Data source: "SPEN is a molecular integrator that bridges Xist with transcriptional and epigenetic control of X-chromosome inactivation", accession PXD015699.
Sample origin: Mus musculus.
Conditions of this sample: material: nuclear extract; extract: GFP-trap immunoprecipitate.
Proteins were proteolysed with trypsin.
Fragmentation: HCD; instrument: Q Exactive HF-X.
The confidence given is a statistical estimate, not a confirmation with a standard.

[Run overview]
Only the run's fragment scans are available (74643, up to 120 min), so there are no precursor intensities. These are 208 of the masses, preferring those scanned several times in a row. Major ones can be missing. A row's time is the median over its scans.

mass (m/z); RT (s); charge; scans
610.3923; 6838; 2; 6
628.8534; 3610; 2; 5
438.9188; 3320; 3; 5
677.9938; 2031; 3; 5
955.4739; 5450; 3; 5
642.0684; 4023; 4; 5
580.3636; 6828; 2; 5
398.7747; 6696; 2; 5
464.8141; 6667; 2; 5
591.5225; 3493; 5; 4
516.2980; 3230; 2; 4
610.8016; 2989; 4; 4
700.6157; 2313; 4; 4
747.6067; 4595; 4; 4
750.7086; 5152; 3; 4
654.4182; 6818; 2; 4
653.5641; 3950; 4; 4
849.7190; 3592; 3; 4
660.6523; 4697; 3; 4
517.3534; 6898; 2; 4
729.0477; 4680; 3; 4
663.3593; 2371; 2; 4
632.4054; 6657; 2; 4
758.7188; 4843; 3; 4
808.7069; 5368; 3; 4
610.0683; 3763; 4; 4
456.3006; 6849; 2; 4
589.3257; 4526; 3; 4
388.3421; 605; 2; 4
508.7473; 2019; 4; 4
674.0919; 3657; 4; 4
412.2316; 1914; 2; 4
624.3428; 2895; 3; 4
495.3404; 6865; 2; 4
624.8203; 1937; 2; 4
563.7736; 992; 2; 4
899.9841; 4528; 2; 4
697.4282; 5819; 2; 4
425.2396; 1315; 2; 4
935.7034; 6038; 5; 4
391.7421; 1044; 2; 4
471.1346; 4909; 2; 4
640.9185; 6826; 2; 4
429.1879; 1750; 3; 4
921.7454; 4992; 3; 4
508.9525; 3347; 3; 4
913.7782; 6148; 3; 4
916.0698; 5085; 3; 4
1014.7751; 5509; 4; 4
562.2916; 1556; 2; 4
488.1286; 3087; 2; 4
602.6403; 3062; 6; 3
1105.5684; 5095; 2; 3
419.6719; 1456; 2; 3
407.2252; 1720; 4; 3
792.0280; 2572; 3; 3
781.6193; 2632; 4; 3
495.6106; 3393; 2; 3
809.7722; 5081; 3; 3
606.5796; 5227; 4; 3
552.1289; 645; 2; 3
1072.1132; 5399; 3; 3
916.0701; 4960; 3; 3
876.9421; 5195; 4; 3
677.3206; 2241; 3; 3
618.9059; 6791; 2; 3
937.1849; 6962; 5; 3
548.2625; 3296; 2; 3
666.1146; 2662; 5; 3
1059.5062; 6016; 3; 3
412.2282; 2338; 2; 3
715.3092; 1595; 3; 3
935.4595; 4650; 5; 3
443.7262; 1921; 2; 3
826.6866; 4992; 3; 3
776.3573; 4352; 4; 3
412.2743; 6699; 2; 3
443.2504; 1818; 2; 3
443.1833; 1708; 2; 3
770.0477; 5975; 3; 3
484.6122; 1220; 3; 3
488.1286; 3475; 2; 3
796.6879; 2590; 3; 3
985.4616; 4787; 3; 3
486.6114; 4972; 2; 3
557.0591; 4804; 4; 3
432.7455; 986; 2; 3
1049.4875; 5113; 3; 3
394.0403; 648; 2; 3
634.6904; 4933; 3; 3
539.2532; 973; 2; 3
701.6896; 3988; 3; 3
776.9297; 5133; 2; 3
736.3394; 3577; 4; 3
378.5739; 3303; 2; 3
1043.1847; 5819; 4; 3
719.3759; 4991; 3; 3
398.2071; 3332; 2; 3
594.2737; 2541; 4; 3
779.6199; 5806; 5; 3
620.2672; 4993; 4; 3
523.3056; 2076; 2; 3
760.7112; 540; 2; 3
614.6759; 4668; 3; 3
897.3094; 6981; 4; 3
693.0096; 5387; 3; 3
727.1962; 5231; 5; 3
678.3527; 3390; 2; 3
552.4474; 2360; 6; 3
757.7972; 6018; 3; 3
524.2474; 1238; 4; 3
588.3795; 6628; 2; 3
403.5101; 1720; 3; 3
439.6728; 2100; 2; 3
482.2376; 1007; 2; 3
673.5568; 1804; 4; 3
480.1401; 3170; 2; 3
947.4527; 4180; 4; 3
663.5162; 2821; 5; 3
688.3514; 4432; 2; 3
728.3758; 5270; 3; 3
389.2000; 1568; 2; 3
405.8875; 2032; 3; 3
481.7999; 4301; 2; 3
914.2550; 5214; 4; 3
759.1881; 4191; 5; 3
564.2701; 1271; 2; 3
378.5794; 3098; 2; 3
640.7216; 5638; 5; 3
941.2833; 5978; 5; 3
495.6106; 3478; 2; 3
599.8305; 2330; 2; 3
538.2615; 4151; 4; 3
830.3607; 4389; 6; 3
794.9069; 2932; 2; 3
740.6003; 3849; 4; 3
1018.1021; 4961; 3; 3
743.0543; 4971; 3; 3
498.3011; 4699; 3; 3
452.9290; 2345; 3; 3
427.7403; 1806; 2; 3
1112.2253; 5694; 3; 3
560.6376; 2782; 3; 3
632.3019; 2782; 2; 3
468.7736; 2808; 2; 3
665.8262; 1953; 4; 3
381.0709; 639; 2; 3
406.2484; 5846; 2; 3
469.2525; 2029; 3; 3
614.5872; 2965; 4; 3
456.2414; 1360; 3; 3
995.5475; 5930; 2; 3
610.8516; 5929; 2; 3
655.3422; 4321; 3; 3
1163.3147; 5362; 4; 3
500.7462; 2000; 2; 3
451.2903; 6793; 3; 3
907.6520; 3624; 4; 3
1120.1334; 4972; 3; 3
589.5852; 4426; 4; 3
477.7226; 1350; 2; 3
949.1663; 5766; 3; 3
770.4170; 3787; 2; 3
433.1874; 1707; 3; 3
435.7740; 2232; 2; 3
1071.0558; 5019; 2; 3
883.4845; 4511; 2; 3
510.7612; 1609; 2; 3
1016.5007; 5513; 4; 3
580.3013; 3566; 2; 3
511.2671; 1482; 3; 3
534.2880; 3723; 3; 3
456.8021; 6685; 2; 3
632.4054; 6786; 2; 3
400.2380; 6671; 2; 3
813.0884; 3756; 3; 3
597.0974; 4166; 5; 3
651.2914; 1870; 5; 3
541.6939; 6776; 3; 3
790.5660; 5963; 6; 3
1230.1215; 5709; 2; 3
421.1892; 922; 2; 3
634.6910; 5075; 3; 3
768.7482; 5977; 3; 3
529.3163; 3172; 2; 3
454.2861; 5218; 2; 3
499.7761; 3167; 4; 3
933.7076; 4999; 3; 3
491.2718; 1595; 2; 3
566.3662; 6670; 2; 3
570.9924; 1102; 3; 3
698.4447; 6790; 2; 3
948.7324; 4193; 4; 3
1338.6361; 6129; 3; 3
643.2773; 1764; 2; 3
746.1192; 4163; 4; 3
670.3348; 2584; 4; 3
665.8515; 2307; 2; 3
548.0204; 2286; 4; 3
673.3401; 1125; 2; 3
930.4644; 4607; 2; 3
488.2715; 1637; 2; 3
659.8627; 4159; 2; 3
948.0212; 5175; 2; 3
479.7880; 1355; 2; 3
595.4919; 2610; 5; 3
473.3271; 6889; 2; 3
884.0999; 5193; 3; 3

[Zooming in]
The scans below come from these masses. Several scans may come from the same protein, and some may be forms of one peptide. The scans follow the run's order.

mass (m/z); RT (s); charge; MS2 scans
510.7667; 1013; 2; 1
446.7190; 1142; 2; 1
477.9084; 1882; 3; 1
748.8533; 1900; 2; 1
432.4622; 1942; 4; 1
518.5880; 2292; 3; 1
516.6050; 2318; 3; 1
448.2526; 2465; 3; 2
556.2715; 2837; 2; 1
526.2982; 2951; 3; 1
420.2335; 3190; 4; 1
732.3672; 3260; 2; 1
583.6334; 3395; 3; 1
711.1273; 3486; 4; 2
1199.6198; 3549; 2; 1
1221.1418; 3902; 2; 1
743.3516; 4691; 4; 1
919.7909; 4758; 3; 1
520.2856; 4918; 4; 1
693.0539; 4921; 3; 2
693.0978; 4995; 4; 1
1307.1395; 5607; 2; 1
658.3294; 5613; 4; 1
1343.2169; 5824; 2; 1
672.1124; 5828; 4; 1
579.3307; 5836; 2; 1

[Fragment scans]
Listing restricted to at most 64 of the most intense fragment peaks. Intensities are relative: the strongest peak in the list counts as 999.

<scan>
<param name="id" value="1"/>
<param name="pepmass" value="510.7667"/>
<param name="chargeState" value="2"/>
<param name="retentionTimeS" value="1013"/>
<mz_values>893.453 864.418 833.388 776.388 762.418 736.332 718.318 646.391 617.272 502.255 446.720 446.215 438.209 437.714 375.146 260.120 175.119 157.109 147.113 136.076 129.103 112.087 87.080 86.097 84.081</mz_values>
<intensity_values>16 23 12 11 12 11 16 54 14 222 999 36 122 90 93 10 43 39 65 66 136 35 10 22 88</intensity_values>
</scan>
Possible peptides:
1) RCDELTRK | confident, 99%
Source protein: Probable ATP-dependent RNA helicase DDX5 (Ddx5, Q61656)
Peak labels: 147.113 y1, 646.391 y5, 864.418 y7, 260.120 b2, 375.146 b3, 617.272 b5, 718.318 b6, 437.714 b7²⁺, 129.103 y1-H2O, 502.255 precursor-NH3²⁺, 84.081 imm. K-NH3, 86.097 imm. L/I, 112.087 imm. R-NH3

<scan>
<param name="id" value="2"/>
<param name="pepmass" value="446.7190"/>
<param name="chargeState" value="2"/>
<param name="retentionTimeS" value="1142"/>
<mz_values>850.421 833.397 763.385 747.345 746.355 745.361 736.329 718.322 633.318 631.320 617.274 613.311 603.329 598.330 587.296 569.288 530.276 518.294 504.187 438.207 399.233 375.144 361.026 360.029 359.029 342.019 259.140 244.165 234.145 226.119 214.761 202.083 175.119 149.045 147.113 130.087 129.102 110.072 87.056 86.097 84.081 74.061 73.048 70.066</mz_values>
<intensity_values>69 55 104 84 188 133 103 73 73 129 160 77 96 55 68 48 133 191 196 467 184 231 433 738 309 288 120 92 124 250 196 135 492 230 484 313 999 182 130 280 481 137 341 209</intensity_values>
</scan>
Against scan 1, this peptide measures about 128.10 Da lighter. Shared peaks include that scan's b3, b5 and b6. Moved by the same mass: scan 1's y5 to 518.294 (y4 here), y7 to 736.329 (y6 here).
Possible peptides:
1) RCDELTR | confident, 99%
Source protein: Probable ATP-dependent RNA helicase DDX5 (Ddx5, Q61656)
Peak labels: 175.119 y1, 518.294 y4, 633.318 y5, 736.329 y6, 375.144 b3, 504.187 b4, 617.274 b5, 718.322 b6, 259.140 y2-NH3, 438.207 precursor-NH3²⁺, 74.061 imm. T, 86.097 imm. L/I

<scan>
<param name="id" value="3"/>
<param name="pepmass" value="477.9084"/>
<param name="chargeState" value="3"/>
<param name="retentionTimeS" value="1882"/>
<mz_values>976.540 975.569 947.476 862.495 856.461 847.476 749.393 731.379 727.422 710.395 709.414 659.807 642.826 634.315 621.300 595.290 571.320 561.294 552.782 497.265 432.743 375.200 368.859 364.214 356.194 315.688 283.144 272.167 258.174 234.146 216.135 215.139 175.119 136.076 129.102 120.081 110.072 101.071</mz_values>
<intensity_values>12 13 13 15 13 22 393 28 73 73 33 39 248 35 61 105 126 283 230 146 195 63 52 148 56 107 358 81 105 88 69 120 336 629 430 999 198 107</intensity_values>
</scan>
Possible peptides:
1) FYQEHPDLARR | confident, 99%
Source protein: Probable ATP-dependent RNA helicase DDX5 (Ddx5, Q61656)
Peak labels: 175.119 y1, 258.174 y4²⁺, 315.688 y5²⁺, 727.422 y6, 364.214 y6²⁺, 432.743 y7²⁺, 497.265 y8²⁺, 561.294 y9²⁺, 642.826 y10²⁺, 709.414 y6-H2O, 710.395 y6-NH3, 552.782 y9-NH3²⁺, 634.315 y10-NH3²⁺, 283.144 a2, 101.071 imm. Q, 110.072 imm. H, 120.081 imm. F, 136.076 imm. Y

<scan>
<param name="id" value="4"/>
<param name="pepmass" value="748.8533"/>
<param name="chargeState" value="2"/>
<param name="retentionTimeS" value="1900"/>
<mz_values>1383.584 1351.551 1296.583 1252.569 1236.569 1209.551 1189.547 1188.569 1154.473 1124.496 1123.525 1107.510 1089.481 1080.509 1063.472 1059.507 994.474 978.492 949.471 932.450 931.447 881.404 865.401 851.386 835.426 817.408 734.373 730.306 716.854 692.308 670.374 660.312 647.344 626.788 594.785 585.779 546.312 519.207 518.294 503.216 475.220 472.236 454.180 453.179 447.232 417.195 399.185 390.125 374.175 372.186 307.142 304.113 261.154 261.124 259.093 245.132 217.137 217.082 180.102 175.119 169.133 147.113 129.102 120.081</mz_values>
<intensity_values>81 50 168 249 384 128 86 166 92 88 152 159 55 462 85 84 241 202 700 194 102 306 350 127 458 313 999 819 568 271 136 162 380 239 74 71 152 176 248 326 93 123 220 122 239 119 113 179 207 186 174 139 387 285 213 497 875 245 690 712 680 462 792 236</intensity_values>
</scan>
Possible peptides:
1) LMEEIM[Oxidation]SEKENK | confident, 99%
Source protein: Probable ATP-dependent RNA helicase DDX5 (Ddx5, Q61656)
Peak labels: 147.113 y1, 261.154 y2, 518.294 y4, 647.344 y5, 734.373 y6, 881.404 y7, 994.474 y8, 1123.525 y9, 1252.569 y10, 626.788 y10²⁺, 692.308 y11²⁺, 245.132 b2, 374.175 b3, 503.216 b4, 1107.510 b9, 1236.569 b10, 129.102 y1-H2O, 372.186 y3-H2O, 817.408 y7-CH4SO, 1188.569 y10-CH4SO, 660.312 y11-CH4SO²⁺, 1089.481 b9-H2O, 217.137 a2, 475.220 a4, 716.854 precursor-CH4SO²⁺

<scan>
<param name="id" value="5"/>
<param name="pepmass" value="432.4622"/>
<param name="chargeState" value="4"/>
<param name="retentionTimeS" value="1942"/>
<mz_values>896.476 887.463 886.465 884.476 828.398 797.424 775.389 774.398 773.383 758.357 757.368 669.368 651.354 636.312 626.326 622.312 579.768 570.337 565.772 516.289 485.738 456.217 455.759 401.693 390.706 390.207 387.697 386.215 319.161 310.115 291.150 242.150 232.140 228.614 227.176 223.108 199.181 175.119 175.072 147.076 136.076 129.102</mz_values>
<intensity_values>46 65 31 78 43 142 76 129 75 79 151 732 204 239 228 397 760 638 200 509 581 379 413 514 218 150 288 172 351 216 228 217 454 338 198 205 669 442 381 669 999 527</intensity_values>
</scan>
Possible peptides:
1) MRRDGWPAMGIHGDK | confident, 99%
Source protein: Probable ATP-dependent RNA helicase DDX5 (Ddx5, Q61656)
Peak labels: 319.161 y3, 456.217 y4, 228.614 y4²⁺, 626.326 y6, 757.368 y7, 828.398 y8, 401.693 b6²⁺, 485.738 b8²⁺, 579.768 b10²⁺, 636.312 b11²⁺, 129.102 y1-H2O, 310.115 int. HGD

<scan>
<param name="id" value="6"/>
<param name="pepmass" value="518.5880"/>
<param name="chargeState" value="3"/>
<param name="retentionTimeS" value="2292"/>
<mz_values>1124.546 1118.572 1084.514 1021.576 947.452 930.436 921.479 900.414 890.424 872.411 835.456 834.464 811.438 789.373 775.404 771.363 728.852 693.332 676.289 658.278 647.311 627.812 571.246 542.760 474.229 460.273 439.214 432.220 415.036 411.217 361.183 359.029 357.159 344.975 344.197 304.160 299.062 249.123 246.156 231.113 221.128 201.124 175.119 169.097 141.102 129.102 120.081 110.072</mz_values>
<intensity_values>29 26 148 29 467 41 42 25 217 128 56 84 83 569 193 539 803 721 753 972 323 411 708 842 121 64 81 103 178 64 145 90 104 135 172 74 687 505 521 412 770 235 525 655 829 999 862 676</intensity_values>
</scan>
Possible peptides:
1) PAMGIHGDKSQQER | confident, 99%
Source protein: Probable ATP-dependent RNA helicase DDX5 (Ddx5, Q61656)
Peak labels: 175.119 y1, 304.160 y2, 432.220 y3, 647.311 y5, 775.404 y6, 890.424 y7, 947.452 y8, 474.229 y8²⁺, 1084.514 y9, 542.760 y9²⁺, 627.812 y11²⁺, 693.332 y12²⁺, 728.852 y13²⁺, 169.097 b2, 357.159 b4, 930.436 y8-NH3, 141.102 a2, 439.214 int. MGIH, 110.072 imm. H

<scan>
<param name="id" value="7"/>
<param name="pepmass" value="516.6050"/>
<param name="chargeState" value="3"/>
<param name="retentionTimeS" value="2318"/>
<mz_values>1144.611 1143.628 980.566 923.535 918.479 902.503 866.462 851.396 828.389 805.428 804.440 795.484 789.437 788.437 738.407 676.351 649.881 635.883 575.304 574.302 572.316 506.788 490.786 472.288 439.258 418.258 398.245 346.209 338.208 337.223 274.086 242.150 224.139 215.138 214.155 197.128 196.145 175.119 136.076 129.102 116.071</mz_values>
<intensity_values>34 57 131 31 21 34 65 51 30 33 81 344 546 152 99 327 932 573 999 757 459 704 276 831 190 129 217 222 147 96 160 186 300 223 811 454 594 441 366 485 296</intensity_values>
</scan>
Possible peptides:
1) STCIYGGAPKGPQIR | probable, 90%
Source protein: Probable ATP-dependent RNA helicase DDX5 (Ddx5, Q61656) (or a close relative)
Peak labels: 175.119 y1, 795.484 y7, 398.245 y7²⁺, 923.535 y9, 980.566 y10, 490.786 y10²⁺, 1143.628 y11, 572.316 y11²⁺, 274.086 b3-H2O, 136.076 imm. Y

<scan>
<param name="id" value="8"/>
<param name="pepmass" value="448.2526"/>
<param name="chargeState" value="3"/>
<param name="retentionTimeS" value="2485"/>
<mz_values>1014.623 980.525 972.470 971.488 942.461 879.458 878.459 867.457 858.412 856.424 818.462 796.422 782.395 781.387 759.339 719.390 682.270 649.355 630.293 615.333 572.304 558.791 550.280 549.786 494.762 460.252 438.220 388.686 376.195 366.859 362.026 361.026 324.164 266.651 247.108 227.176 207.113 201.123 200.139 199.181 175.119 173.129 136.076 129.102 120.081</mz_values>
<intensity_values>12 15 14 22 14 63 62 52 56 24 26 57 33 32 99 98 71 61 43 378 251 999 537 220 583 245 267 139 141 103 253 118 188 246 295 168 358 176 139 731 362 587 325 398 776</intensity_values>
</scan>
Possible peptides:
1) LLQLVEDRGSGR | confident, 99%
Source protein: Probable ATP-dependent RNA helicase DDX5 (Ddx5, Q61656)
Peak labels: 175.119 y1, 376.195 y4, 266.651 y5²⁺, 324.164 y6²⁺, 388.686 y7²⁺, 438.220 y8²⁺, 494.762 y9²⁺, 558.791 y10²⁺, 615.333 y11²⁺, 227.176 b2, 630.293 y6-NH3, 759.339 y7-NH3, 858.412 y8-NH3, 971.488 y9-NH3, 549.786 y10-H2O²⁺, 550.280 y10-NH3²⁺, 199.181 a2

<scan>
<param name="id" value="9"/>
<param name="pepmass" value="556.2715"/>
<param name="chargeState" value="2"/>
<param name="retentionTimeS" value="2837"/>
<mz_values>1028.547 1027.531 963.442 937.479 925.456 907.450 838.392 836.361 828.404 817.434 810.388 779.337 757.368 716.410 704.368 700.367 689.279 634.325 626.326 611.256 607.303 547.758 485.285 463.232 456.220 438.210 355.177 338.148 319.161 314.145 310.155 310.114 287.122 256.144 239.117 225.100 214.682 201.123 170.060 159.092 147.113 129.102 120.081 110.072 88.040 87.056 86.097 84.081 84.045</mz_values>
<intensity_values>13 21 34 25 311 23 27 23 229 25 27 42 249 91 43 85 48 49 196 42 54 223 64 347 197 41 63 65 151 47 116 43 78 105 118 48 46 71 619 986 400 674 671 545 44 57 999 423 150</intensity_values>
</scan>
Compared with scan 5, this peptide measures about 615.29 Da lighter. The peaks in common include scan 5's y3, y4, y6, y7 and y8.
Possible peptides:
1) WPAMGIHGDK | confident, 99%
Source protein: Probable ATP-dependent RNA helicase DDX5 (Ddx5, Q61656)
Peak labels: 147.113 y1, 319.161 y3, 456.220 y4, 626.326 y6, 757.368 y7, 828.404 y8, 925.456 y9, 463.232 y9²⁺, 355.177 b3, 129.102 y1-H2O, 438.210 y4-H2O, 810.388 y8-H2O, 907.450 y9-H2O, 256.144 a2, 547.758 precursor-NH3²⁺, 310.114 int. HGD, 607.303 int. PAMGIH, 84.081 imm. K-NH3, 86.097 imm. L/I, 88.040 imm. D, 110.072 imm. H, 159.092 imm. W

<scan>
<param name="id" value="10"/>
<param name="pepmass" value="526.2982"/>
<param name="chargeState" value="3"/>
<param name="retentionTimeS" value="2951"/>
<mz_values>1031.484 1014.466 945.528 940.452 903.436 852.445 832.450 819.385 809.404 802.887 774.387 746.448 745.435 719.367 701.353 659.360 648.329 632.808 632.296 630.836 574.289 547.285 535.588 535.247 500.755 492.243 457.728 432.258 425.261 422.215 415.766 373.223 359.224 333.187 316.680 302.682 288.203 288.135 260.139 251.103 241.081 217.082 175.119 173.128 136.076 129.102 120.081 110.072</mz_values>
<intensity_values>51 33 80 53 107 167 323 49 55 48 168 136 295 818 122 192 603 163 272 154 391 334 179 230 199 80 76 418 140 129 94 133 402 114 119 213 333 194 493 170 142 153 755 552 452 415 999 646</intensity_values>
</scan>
Possible peptides:
1) [Formyl]-HGKAPILIATDVASR | probable, 85%
Source protein: Probable ATP-dependent RNA helicase DDX5 (Ddx5, Q61656)
Peak labels: 175.119 y1, 333.187 y3, 432.258 y4, 547.285 y5, 648.329 y6, 719.367 y7, 832.450 y8, 945.528 y9, 422.215 b4, 260.139 b5²⁺, 316.680 b6²⁺, 745.435 b7, 373.223 b7²⁺, 701.353 y7-H2O, 217.082 int. TD, 110.072 imm. H

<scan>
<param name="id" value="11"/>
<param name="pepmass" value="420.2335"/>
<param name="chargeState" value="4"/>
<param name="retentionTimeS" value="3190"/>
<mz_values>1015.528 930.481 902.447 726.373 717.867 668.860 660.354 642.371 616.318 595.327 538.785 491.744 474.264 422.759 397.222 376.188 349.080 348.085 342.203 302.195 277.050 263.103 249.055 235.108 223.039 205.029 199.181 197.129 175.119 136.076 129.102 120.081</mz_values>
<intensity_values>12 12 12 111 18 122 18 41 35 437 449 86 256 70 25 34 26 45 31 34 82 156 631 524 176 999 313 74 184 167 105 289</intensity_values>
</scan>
Possible peptides:
1) LIDFLECGKTNLRR | confident, 99%
Source protein: Probable ATP-dependent RNA helicase DDX5 (Ddx5, Q61656)
Peak labels: 175.119 y1, 422.759 y7²⁺, 474.264 y8²⁺, 538.785 y9²⁺, 595.327 y10²⁺, 397.222 y10³⁺, 668.860 y11²⁺, 726.373 y12²⁺, 342.203 b3, 642.371 y5-NH3, 660.354 y11-NH3²⁺, 717.867 y12-NH3²⁺, 199.181 a2, 235.108 int. DF-CO, 263.103 int. DF, 376.188 int. IDF, 120.081 imm. F

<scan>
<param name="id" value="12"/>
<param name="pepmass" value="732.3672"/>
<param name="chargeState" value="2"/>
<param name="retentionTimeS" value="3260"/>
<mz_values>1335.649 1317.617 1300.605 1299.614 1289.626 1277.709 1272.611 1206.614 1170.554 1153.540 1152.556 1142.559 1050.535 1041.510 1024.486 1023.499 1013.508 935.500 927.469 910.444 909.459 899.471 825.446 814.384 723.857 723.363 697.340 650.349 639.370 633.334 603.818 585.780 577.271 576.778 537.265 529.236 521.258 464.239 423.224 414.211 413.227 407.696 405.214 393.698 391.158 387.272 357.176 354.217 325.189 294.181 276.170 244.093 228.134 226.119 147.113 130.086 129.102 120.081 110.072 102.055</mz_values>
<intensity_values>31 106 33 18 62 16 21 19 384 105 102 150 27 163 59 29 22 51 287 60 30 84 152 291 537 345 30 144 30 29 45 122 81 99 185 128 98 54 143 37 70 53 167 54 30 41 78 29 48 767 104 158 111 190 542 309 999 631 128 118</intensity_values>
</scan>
Possible peptides:
1) QERDWVLNEFK | confident, 99%
Source protein: Probable ATP-dependent RNA helicase DDX5 (Ddx5, Q61656)
Peak labels: 147.113 y1, 294.181 y2, 423.224 y3, 537.265 y4, 650.349 y5, 935.500 y7, 1050.535 y8, 1206.614 y9, 603.818 y9²⁺, 414.211 b3, 529.236 b4, 814.384 b6, 407.696 b6²⁺, 927.469 b7, 464.239 b7²⁺, 1041.510 b8, 521.258 b8²⁺, 1170.554 b9, 585.780 b9²⁺, 1317.617 b10, 129.102 y1-H2O, 130.086 y1-NH3, 276.170 y2-H2O, 405.214 y3-H2O, 909.459 b7-H2O, 910.444 b7-NH3, 1023.499 b8-H2O, 1024.486 b8-NH3, 1152.556 b9-H2O, 1153.540 b9-NH3, 576.778 b9-H2O²⁺, 577.271 b9-NH3²⁺, 1299.614 b10-H2O, 1300.605 b10-NH3, 899.471 a7, 1142.559 a9, 1289.626 a10, 723.363 precursor-H2O²⁺, 723.857 precursor-NH3²⁺, 228.134 int. LN, 244.093 int. NE, 357.176 int. LNE, 391.158 int. NEF, 102.055 imm. E, 120.081 imm. F

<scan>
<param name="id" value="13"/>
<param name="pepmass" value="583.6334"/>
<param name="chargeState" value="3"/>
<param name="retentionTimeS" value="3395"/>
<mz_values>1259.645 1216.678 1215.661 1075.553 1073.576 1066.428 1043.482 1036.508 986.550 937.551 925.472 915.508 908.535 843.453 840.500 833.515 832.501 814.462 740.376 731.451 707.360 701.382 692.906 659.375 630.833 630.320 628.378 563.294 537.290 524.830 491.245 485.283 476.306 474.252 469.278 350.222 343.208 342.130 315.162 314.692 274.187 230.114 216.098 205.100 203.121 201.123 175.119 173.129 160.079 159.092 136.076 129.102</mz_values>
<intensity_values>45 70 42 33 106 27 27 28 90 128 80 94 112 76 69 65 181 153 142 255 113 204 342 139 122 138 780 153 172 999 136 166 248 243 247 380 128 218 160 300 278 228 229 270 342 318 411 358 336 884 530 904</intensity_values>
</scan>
Possible peptides:
1) QTLM[Oxidation]WSATWPKEVR | confident, 99%
Source protein: Probable ATP-dependent RNA helicase DDX5 (Ddx5, Q61656) (or a close relative)
Peak labels: 175.119 y1, 274.187 y2, 628.378 y5, 314.692 y5²⁺, 814.462 y6, 915.508 y7, 986.550 y8, 1073.576 y9, 537.290 y9²⁺, 1259.645 y10, 230.114 b2, 159.092 imm. W

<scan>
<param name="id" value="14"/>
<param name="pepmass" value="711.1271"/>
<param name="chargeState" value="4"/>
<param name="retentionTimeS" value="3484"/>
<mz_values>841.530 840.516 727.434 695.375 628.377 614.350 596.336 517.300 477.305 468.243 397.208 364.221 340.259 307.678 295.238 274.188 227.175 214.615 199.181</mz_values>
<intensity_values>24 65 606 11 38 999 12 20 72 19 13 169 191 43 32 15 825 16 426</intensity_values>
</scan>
Possible peptides:
1) IVDQIRPDRQTLM[Oxidation]WSATWPKEVR | possible, 60%
Source protein: Probable ATP-dependent RNA helicase DDX5 (Ddx5, Q61656) (or a close relative), if the peptide is right
Peak labels: 274.188 y2, 628.377 y5

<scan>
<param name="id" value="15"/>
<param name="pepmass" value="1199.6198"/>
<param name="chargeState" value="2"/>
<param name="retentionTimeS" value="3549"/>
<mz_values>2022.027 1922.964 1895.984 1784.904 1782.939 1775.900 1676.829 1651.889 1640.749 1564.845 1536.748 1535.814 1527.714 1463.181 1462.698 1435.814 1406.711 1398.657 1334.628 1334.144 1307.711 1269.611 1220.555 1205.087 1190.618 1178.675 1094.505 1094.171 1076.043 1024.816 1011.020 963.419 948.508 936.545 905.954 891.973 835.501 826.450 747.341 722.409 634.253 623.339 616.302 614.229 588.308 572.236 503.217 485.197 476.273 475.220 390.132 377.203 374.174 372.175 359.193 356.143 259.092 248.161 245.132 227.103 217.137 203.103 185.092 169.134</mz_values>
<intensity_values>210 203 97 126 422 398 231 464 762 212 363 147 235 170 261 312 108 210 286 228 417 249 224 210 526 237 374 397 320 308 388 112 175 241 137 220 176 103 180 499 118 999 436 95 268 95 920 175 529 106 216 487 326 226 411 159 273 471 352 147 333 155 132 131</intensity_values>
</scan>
Relative to scan 4, this peptide measures about 901.53 Da heavier. Shared peaks include that scan's b2, b3 and b4. Moved by the same mass: scan 4's y7 to 1782.939 (y15 here).
Possible peptides:
1) LMEEIMSEKENKTIVFVETK | confident, 99%
Source protein: Probable ATP-dependent RNA helicase DDX5 (Ddx5, Q61656)
Peak labels: 248.161 y2, 377.203 y3, 476.273 y4, 623.339 y5, 722.409 y6, 835.501 y7, 936.545 y8, 1178.675 y10, 1307.711 y11, 1435.814 y12, 1564.845 y13, 1651.889 y14, 826.450 y14²⁺, 1782.939 y15, 891.973 y15²⁺, 948.508 y16²⁺, 245.132 b2, 374.174 b3, 503.217 b4, 616.302 b5, 747.341 b6, 963.419 b8, 1220.555 b10, 1462.698 b12, 1676.829 b14, 1775.900 b15, 1922.964 b16, 2022.027 b17, 1076.043 b18²⁺, 359.193 y3-H2O, 217.137 a2, 475.220 a4, 588.308 a5, 1190.618 precursor-H2O²⁺, 259.092 int. EE, 372.175 int. EEI, 390.132 int. MEE

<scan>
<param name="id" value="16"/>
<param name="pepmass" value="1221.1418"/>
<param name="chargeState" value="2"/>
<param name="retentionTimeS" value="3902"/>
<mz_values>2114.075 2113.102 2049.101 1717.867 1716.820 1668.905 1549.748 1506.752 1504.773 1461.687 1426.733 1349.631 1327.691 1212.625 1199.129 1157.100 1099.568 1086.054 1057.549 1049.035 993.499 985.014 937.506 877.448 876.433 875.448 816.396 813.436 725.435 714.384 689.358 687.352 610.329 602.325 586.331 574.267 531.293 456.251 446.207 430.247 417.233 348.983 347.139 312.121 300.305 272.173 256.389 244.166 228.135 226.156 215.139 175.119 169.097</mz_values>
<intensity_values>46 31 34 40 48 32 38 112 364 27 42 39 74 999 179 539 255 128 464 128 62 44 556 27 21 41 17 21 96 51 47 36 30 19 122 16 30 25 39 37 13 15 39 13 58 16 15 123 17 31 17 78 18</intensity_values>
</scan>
Possible peptides:
1) IVDQIRPDRQTLMWSATWPK | confident, 99%
Source protein: Probable ATP-dependent RNA helicase DDX5 (Ddx5, Q61656) (or a close relative)
Peak labels: 244.166 y2, 430.247 y3, 531.293 y4, 602.325 y5, 689.358 y6, 875.448 y7, 1504.773 y12, 1716.820 y14, 2114.075 y17, 1057.549 y17²⁺, 456.251 b4, 725.435 b6, 937.506 b8, 1099.568 b18²⁺, 226.156 y2-H2O, 985.014 y16-NH3²⁺, 1049.035 y17-NH3²⁺, 1212.625 precursor-NH3²⁺, 215.139 int. TL

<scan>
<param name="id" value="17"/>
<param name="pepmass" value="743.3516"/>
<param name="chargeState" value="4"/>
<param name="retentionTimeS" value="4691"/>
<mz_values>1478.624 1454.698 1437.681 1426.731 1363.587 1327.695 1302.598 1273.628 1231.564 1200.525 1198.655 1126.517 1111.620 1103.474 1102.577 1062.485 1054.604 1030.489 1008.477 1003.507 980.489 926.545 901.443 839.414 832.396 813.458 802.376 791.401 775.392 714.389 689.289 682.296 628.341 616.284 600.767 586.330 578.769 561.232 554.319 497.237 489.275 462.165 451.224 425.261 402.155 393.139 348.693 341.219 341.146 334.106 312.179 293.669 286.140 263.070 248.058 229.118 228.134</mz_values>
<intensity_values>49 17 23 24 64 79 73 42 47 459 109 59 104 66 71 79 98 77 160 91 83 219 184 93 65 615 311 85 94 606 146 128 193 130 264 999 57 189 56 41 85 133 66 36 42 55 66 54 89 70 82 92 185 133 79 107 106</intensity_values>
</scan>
Possible peptides:
1) GLDVEDVKFVINYDYPN[Ammonia-loss]SSEDYIHR | unlikely, 35%
Source protein: Probable ATP-dependent RNA helicase DDX5 (Ddx5, Q61656), if the peptide is right
Peak labels: 312.179 y2, 425.261 y3, 832.396 y6, 1103.474 y9, 1200.525 y10, 600.767 y10²⁺, 1363.587 y11, 682.296 y11²⁺, 1478.624 y12, 286.140 b3, 1003.507 b9, 1102.577 b10, 839.414 b8-NH3, 393.139 int. NYD

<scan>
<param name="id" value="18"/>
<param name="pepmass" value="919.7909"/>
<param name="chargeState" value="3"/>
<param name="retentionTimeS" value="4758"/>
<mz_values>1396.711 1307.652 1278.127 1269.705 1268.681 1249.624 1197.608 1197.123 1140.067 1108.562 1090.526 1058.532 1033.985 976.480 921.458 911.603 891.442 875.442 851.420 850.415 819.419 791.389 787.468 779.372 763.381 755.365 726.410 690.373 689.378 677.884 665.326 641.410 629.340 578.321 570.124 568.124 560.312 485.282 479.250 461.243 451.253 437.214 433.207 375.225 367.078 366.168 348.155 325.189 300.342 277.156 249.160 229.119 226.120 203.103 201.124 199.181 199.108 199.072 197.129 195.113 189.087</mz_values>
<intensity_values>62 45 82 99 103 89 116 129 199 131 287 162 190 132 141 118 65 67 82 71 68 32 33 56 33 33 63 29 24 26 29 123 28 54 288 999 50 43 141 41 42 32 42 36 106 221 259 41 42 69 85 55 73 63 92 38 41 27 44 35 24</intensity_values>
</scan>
Possible peptides:
1) TTYLVLDEADRMLDM[Oxidation]GFEPQIRK | possible, 60%
2) TTYLVLDEADRM[Oxidation]LDMGFEPQIRK | unlikely, 25%
The peaks do not settle the modification site.
Source protein: Probable ATP-dependent RNA helicase DDX5 (Ddx5, Q61656)
Peak labels, taking the likeliest candidate: 641.410 y5, 976.480 y16²⁺, 1033.985 y17²⁺, 1090.526 y18²⁺, 1140.067 y19²⁺, 1278.127 y21²⁺, 203.103 b2, 366.168 b3, 479.250 b4, 578.321 b5, 1058.532 y18-CH4SO²⁺, 348.155 b3-H2O, 461.243 b4-H2O, 560.312 b5-H2O, 451.253 a4

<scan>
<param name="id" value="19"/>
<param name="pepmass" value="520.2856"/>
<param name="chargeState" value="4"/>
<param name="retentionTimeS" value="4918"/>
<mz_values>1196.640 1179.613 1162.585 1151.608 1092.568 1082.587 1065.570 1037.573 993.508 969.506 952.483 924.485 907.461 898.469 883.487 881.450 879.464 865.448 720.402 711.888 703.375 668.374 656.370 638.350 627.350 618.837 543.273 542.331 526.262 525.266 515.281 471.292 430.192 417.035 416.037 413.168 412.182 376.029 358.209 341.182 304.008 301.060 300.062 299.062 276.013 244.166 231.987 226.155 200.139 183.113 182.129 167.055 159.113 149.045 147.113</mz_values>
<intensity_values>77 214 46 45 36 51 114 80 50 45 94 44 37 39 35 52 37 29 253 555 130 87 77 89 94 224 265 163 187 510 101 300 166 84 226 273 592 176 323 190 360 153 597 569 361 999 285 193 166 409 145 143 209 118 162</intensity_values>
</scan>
Possible peptides:
1) [Gln->pyro-Glu]-QVSDLISVLREANQAINPK | confident, 99%
Source protein: Probable ATP-dependent RNA helicase DDX5 (Ddx5, Q61656)
Peak labels: 147.113 y1, 244.166 y2, 358.209 y3, 471.292 y4, 542.331 y5, 627.350 y11²⁺, 720.402 y13²⁺, 656.370 y18³⁺, 413.168 b4, 226.155 y2-H2O, 341.182 y3-NH3, 618.837 y11-NH3²⁺, 668.374 y12-NH3²⁺, 711.888 y13-NH3²⁺, 183.113 a2

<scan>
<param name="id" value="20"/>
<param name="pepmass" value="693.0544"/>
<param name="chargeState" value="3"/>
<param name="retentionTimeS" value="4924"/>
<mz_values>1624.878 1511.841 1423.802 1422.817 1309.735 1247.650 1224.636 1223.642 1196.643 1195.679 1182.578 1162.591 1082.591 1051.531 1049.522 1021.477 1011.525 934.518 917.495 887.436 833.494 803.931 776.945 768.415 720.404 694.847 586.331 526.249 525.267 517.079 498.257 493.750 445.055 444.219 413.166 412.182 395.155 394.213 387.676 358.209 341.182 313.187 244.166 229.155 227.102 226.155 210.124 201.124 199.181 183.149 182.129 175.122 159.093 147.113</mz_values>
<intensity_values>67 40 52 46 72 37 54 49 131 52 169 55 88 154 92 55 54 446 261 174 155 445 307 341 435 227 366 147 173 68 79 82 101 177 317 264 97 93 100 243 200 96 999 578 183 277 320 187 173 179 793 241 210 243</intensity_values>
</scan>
Possible peptides: unassigned

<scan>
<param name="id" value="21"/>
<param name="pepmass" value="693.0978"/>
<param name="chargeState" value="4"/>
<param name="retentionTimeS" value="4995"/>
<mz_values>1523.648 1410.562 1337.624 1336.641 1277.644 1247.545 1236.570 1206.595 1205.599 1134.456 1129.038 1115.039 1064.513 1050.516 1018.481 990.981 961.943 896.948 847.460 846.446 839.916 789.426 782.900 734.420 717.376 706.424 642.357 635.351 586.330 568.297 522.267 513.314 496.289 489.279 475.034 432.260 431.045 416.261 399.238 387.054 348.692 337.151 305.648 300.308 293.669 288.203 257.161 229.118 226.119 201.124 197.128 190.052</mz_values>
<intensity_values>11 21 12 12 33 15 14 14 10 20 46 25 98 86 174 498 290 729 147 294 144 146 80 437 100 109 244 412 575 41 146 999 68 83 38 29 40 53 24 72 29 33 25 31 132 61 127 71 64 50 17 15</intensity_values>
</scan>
Possible peptides:
1) RTTYLVLDEADRMLDMGFEPQIR | confident, 99%
Source protein: Probable ATP-dependent RNA helicase DDX5 (Ddx5, Q61656)
Peak labels: 288.203 y2, 416.261 y3, 513.314 y4, 257.161 y4²⁺, 642.357 y5, 789.426 y6, 846.446 y7, 1205.599 y10, 1336.641 y11, 961.943 y16²⁺, 1018.481 y17²⁺, 522.267 b4, 635.351 b5, 734.420 b6, 1277.644 b11, 717.376 b12²⁺, 782.900 b13²⁺, 896.948 b15²⁺, 990.981 b17²⁺, 1064.513 b18²⁺, 1129.038 b19²⁺, 399.238 y3-NH3, 496.289 y4-NH3, 706.424 a6, 201.124 int. LD-CO, 226.119 int. PQ, 229.118 int. LD, 1206.595 y10 M+1

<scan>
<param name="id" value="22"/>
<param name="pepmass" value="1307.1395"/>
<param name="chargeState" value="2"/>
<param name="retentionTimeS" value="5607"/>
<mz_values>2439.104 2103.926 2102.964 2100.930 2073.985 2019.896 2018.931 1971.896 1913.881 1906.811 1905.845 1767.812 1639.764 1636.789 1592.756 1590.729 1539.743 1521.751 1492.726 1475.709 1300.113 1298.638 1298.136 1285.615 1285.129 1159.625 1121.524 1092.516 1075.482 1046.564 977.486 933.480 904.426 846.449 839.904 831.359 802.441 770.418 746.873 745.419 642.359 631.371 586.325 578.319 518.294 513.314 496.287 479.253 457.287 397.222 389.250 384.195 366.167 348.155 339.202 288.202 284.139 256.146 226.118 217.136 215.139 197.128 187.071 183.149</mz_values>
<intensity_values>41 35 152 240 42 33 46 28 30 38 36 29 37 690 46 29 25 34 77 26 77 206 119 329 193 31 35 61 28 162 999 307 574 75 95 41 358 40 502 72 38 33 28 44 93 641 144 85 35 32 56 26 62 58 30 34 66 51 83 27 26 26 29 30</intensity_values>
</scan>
Relative to scan 21, the neutral mass is about 156.10 Da lighter. Shared peaks include scan 21's y2, y4, y5 and y7. Moved by the same mass: scan 21's b4 to 366.167 (b3 here), b5 to 479.253 (b4 here), b6 to 578.319 (b5 here), b11 to 1121.524 (b10 here).
Possible peptides:
1) TTYLVLDEADRMLDMGFEPQIR | confident, 99%
Source protein: Probable ATP-dependent RNA helicase DDX5 (Ddx5, Q61656)
Peak labels: 288.202 y2, 513.314 y4, 642.359 y5, 846.449 y7, 977.486 y8, 1092.516 y9, 1492.726 y12, 746.873 y12²⁺, 839.904 y14²⁺, 904.426 y15²⁺, 366.167 b3, 479.253 b4, 578.319 b5, 1121.524 b10, 1521.751 b13, 1636.789 b14, 1767.812 b15, 1971.896 b17, 2100.930 b18, 496.287 y4-NH3, 1075.482 y9-NH3, 1475.709 y12-NH3, 1590.729 y13-NH3, 1905.845 y16-NH3, 2018.931 y17-NH3, 348.155 b3-H2O, 1298.136 precursor-H2O²⁺, 1298.638 precursor-NH3²⁺, 187.071 int. AD, 226.118 int. PQ, 339.202 int. PQI

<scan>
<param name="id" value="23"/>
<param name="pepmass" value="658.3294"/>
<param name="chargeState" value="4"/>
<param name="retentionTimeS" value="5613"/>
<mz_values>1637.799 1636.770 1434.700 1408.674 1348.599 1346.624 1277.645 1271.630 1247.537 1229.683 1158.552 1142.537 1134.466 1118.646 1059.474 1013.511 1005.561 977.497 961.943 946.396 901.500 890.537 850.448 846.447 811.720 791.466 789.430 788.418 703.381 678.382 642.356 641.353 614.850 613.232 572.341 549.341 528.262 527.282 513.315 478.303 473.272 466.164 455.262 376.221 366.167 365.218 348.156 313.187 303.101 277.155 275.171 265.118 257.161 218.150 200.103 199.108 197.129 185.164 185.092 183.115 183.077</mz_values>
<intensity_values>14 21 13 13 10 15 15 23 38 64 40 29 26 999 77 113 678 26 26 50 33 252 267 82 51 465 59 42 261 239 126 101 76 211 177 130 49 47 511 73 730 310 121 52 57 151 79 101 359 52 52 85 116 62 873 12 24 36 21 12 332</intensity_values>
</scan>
Possible peptides:
1) TTYLVLDEADRMLDM[Oxidation]GFEPQIR via the M+1 peak | possible, 60%
2) TTYLVLDEADRM[Oxidation]LDMGFEPQIR via the M+1 peak | unlikely, 30%
The peaks do not settle the modification site.
Source protein: Probable ATP-dependent RNA helicase DDX5 (Ddx5, Q61656)
Peak labels, taking the likeliest candidate: 513.315 y4, 257.161 y4²⁺, 642.356 y5, 789.430 y6, 846.447 y7, 366.167 b3, 1277.645 b11, 1408.674 b12, 185.092 b2-H2O, 348.156 b3-H2O, 788.418 b7-H2O

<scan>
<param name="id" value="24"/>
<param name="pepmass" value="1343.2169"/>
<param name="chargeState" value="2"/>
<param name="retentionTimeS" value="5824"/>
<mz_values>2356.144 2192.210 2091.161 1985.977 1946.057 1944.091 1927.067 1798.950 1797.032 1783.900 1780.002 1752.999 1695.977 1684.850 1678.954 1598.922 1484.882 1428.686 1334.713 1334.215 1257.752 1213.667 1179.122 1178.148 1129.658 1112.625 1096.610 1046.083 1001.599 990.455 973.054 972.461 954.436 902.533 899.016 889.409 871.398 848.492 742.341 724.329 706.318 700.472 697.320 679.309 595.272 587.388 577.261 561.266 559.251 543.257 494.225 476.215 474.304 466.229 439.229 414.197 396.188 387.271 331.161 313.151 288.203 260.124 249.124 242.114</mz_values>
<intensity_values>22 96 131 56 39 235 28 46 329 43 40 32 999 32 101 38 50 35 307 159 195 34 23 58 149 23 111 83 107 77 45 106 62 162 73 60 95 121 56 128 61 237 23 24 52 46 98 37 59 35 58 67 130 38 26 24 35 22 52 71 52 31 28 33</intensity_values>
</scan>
Possible peptides:
1) TGTAYTFFTPNNIKQVSDLISVLR | confident, 99%
Source protein: Probable ATP-dependent RNA helicase DDX5 (Ddx5, Q61656)
Peak labels: 288.203 y2, 387.271 y3, 474.304 y4, 587.388 y5, 700.472 y6, 902.533 y8, 1001.599 y9, 1129.658 y10, 1257.752 y11, 1484.882 y13, 1598.922 y14, 1695.977 y15, 848.492 y15²⁺, 1797.032 y16, 899.016 y16²⁺, 1944.091 y17, 2091.161 y18, 1046.083 y18²⁺, 2192.210 y19, 1096.610 y19²⁺, 1178.148 y20²⁺, 1213.667 y21²⁺, 260.124 b3, 331.161 b4, 494.225 b5, 595.272 b6, 742.341 b7, 889.409 b8, 990.455 b9, 1428.686 b13, 1783.900 b16, 1985.977 b18, 1112.625 y10-NH3, 1678.954 y15-NH3, 1780.002 y16-NH3, 1927.067 y17-NH3, 242.114 b3-H2O, 313.151 b4-H2O, 476.215 b5-H2O, 577.261 b6-H2O, 724.329 b7-H2O, 871.398 b8-H2O, 466.229 a5, 1334.215 precursor-H2O²⁺, 1334.713 precursor-NH3²⁺, 249.124 int. TF, 439.229 int. PNNI, 559.251 int. YTFF

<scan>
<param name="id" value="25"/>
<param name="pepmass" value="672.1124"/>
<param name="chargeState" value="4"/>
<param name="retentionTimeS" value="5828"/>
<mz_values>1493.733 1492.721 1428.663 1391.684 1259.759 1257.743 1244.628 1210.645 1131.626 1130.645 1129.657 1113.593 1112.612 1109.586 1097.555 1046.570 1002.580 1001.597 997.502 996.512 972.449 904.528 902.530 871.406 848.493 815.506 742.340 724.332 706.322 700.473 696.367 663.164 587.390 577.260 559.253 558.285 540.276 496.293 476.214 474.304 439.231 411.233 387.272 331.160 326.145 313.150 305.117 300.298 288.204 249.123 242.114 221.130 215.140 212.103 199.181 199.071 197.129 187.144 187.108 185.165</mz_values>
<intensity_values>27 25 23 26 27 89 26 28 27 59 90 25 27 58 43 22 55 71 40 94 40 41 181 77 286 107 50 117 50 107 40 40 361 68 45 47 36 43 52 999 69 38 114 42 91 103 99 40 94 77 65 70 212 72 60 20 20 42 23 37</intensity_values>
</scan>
Same neutral mass as scan 24, at another charge and at about the same time. Shared peaks include that scan's y4, y5, y6, y8, y9, y10, y11 and y15²⁺.
Possible peptides:
1) TGTAYTFFTPNNIKQVSDLISVLR | confident, 99%
Source protein: Probable ATP-dependent RNA helicase DDX5 (Ddx5, Q61656)
Peak labels: 288.204 y2, 387.272 y3, 474.304 y4, 587.390 y5, 700.473 y6, 815.506 y7, 902.530 y8, 1001.597 y9, 1129.657 y10, 1257.743 y11, 848.493 y15²⁺, 331.160 b4, 742.340 b7, 1428.663 b13, 242.114 b3-H2O, 313.150 b4-H2O, 476.214 b5-H2O, 577.260 b6-H2O, 724.332 b7-H2O, 871.406 b8-H2O, 972.449 b9-H2O, 1097.555 b20-H2O²⁺, 187.108 int. VS, 212.103 int. PN, 221.130 int. TF-CO, 249.123 int. TF, 326.145 int. PNN, 439.231 int. PNNI, 559.253 int. YTFF

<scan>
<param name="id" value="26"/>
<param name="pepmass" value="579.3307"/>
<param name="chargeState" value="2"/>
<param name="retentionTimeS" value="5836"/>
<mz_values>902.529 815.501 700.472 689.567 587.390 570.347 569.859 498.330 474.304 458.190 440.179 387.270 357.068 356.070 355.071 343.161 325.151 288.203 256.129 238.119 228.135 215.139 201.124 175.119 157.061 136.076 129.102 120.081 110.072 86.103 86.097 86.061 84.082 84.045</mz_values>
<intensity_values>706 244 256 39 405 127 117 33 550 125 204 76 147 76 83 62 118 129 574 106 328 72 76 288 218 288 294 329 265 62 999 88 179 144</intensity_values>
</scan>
Compared with scan 24, the neutral mass is about 1527.77 Da lighter. Shared peaks include scan 24's y2, y3, y4, y5, y6 and y8. Moved by the same mass: that scan's b16 to 256.129 (b2 here).
Possible peptides:
1) [Formyl]-QVSDLISVLR | probable, 90%
Source protein: Probable ATP-dependent RNA helicase DDX5 (Ddx5, Q61656)
Peak labels: 175.119 y1, 288.203 y2, 387.270 y3, 474.304 y4, 587.390 y5, 700.472 y6, 815.501 y7, 902.529 y8, 157.061 b1, 256.129 b2, 343.161 b3, 458.190 b4, 238.119 b2-H2O, 325.151 b3-H2O, 440.179 b4-H2O, 228.135 a2, 201.124 int. IS, 84.045 imm. Q-NH3, 86.097 imm. L/I

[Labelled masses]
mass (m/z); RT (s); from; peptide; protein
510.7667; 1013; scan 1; RCDELTRK; Ddx5
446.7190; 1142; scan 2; RCDELTR; Ddx5
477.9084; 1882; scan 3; FYQEHPDLARR; Ddx5
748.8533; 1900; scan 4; LMEEIM[Oxidation]SEKENK; Ddx5
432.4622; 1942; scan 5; MRRDGWPAMGIHGDK; Ddx5
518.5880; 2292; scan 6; PAMGIHGDKSQQER; Ddx5
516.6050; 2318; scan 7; STCIYGGAPKGPQIR; Ddx5 (or a close relative)
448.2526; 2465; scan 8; LLQLVEDRGSGR; Ddx5
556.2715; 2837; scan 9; WPAMGIHGDK; Ddx5
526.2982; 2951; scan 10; [Formyl]-HGKAPILIATDVASR; Ddx5
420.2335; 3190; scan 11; LIDFLECGKTNLRR; Ddx5
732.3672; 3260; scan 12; QERDWVLNEFK; Ddx5
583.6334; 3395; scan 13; QTLM[Oxidation]WSATWPKEVR; Ddx5 (or a close relative)
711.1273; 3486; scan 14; IVDQIRPDRQTLM[Oxidation]WSATWPKEVR (uncertain); Ddx5 (or a close relative), if the peptide is right
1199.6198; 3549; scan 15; LMEEIMSEKENKTIVFVETK; Ddx5
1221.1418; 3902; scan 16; IVDQIRPDRQTLMWSATWPK; Ddx5 (or a close relative)
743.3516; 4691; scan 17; GLDVEDVKFVINYDYPN[Ammonia-loss]SSEDYIHR (only a guess); Ddx5, if the peptide is right
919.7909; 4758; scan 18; TTYLVLDEADRMLDM[Oxidation]GFEPQIRK (site uncertain); Ddx5
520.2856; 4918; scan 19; [Gln->pyro-Glu]-QVSDLISVLREANQAINPK; Ddx5
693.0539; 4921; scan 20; unassigned; -
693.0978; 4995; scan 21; RTTYLVLDEADRMLDMGFEPQIR; Ddx5
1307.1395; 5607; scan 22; TTYLVLDEADRMLDMGFEPQIR; Ddx5
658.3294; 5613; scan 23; TTYLVLDEADRMLDM[Oxidation]GFEPQIR via the M+1 peak (site uncertain); Ddx5
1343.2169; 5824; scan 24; TGTAYTFFTPNNIKQVSDLISVLR; Ddx5
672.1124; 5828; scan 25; TGTAYTFFTPNNIKQVSDLISVLR; Ddx5
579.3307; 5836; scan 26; [Formyl]-QVSDLISVLR; Ddx5

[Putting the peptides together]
- Scans 1, 2, 3, 4, 5, 6, 7, 8, 9, 10, 11, 12, 13, 15, 16, 18, 19, 21, 22, 23, 24, 25 and 26: 21 peptides of Probable ATP-dependent RNA helicase DDX5 (Ddx5, Q61656). These scans cover residues 58-68, 198-212, 228-287, 332-351, 353-403 and 438-482 of its 614 residues. 3 of the peptides could also come from a close relative. Scans 14 and 17 may belong here too.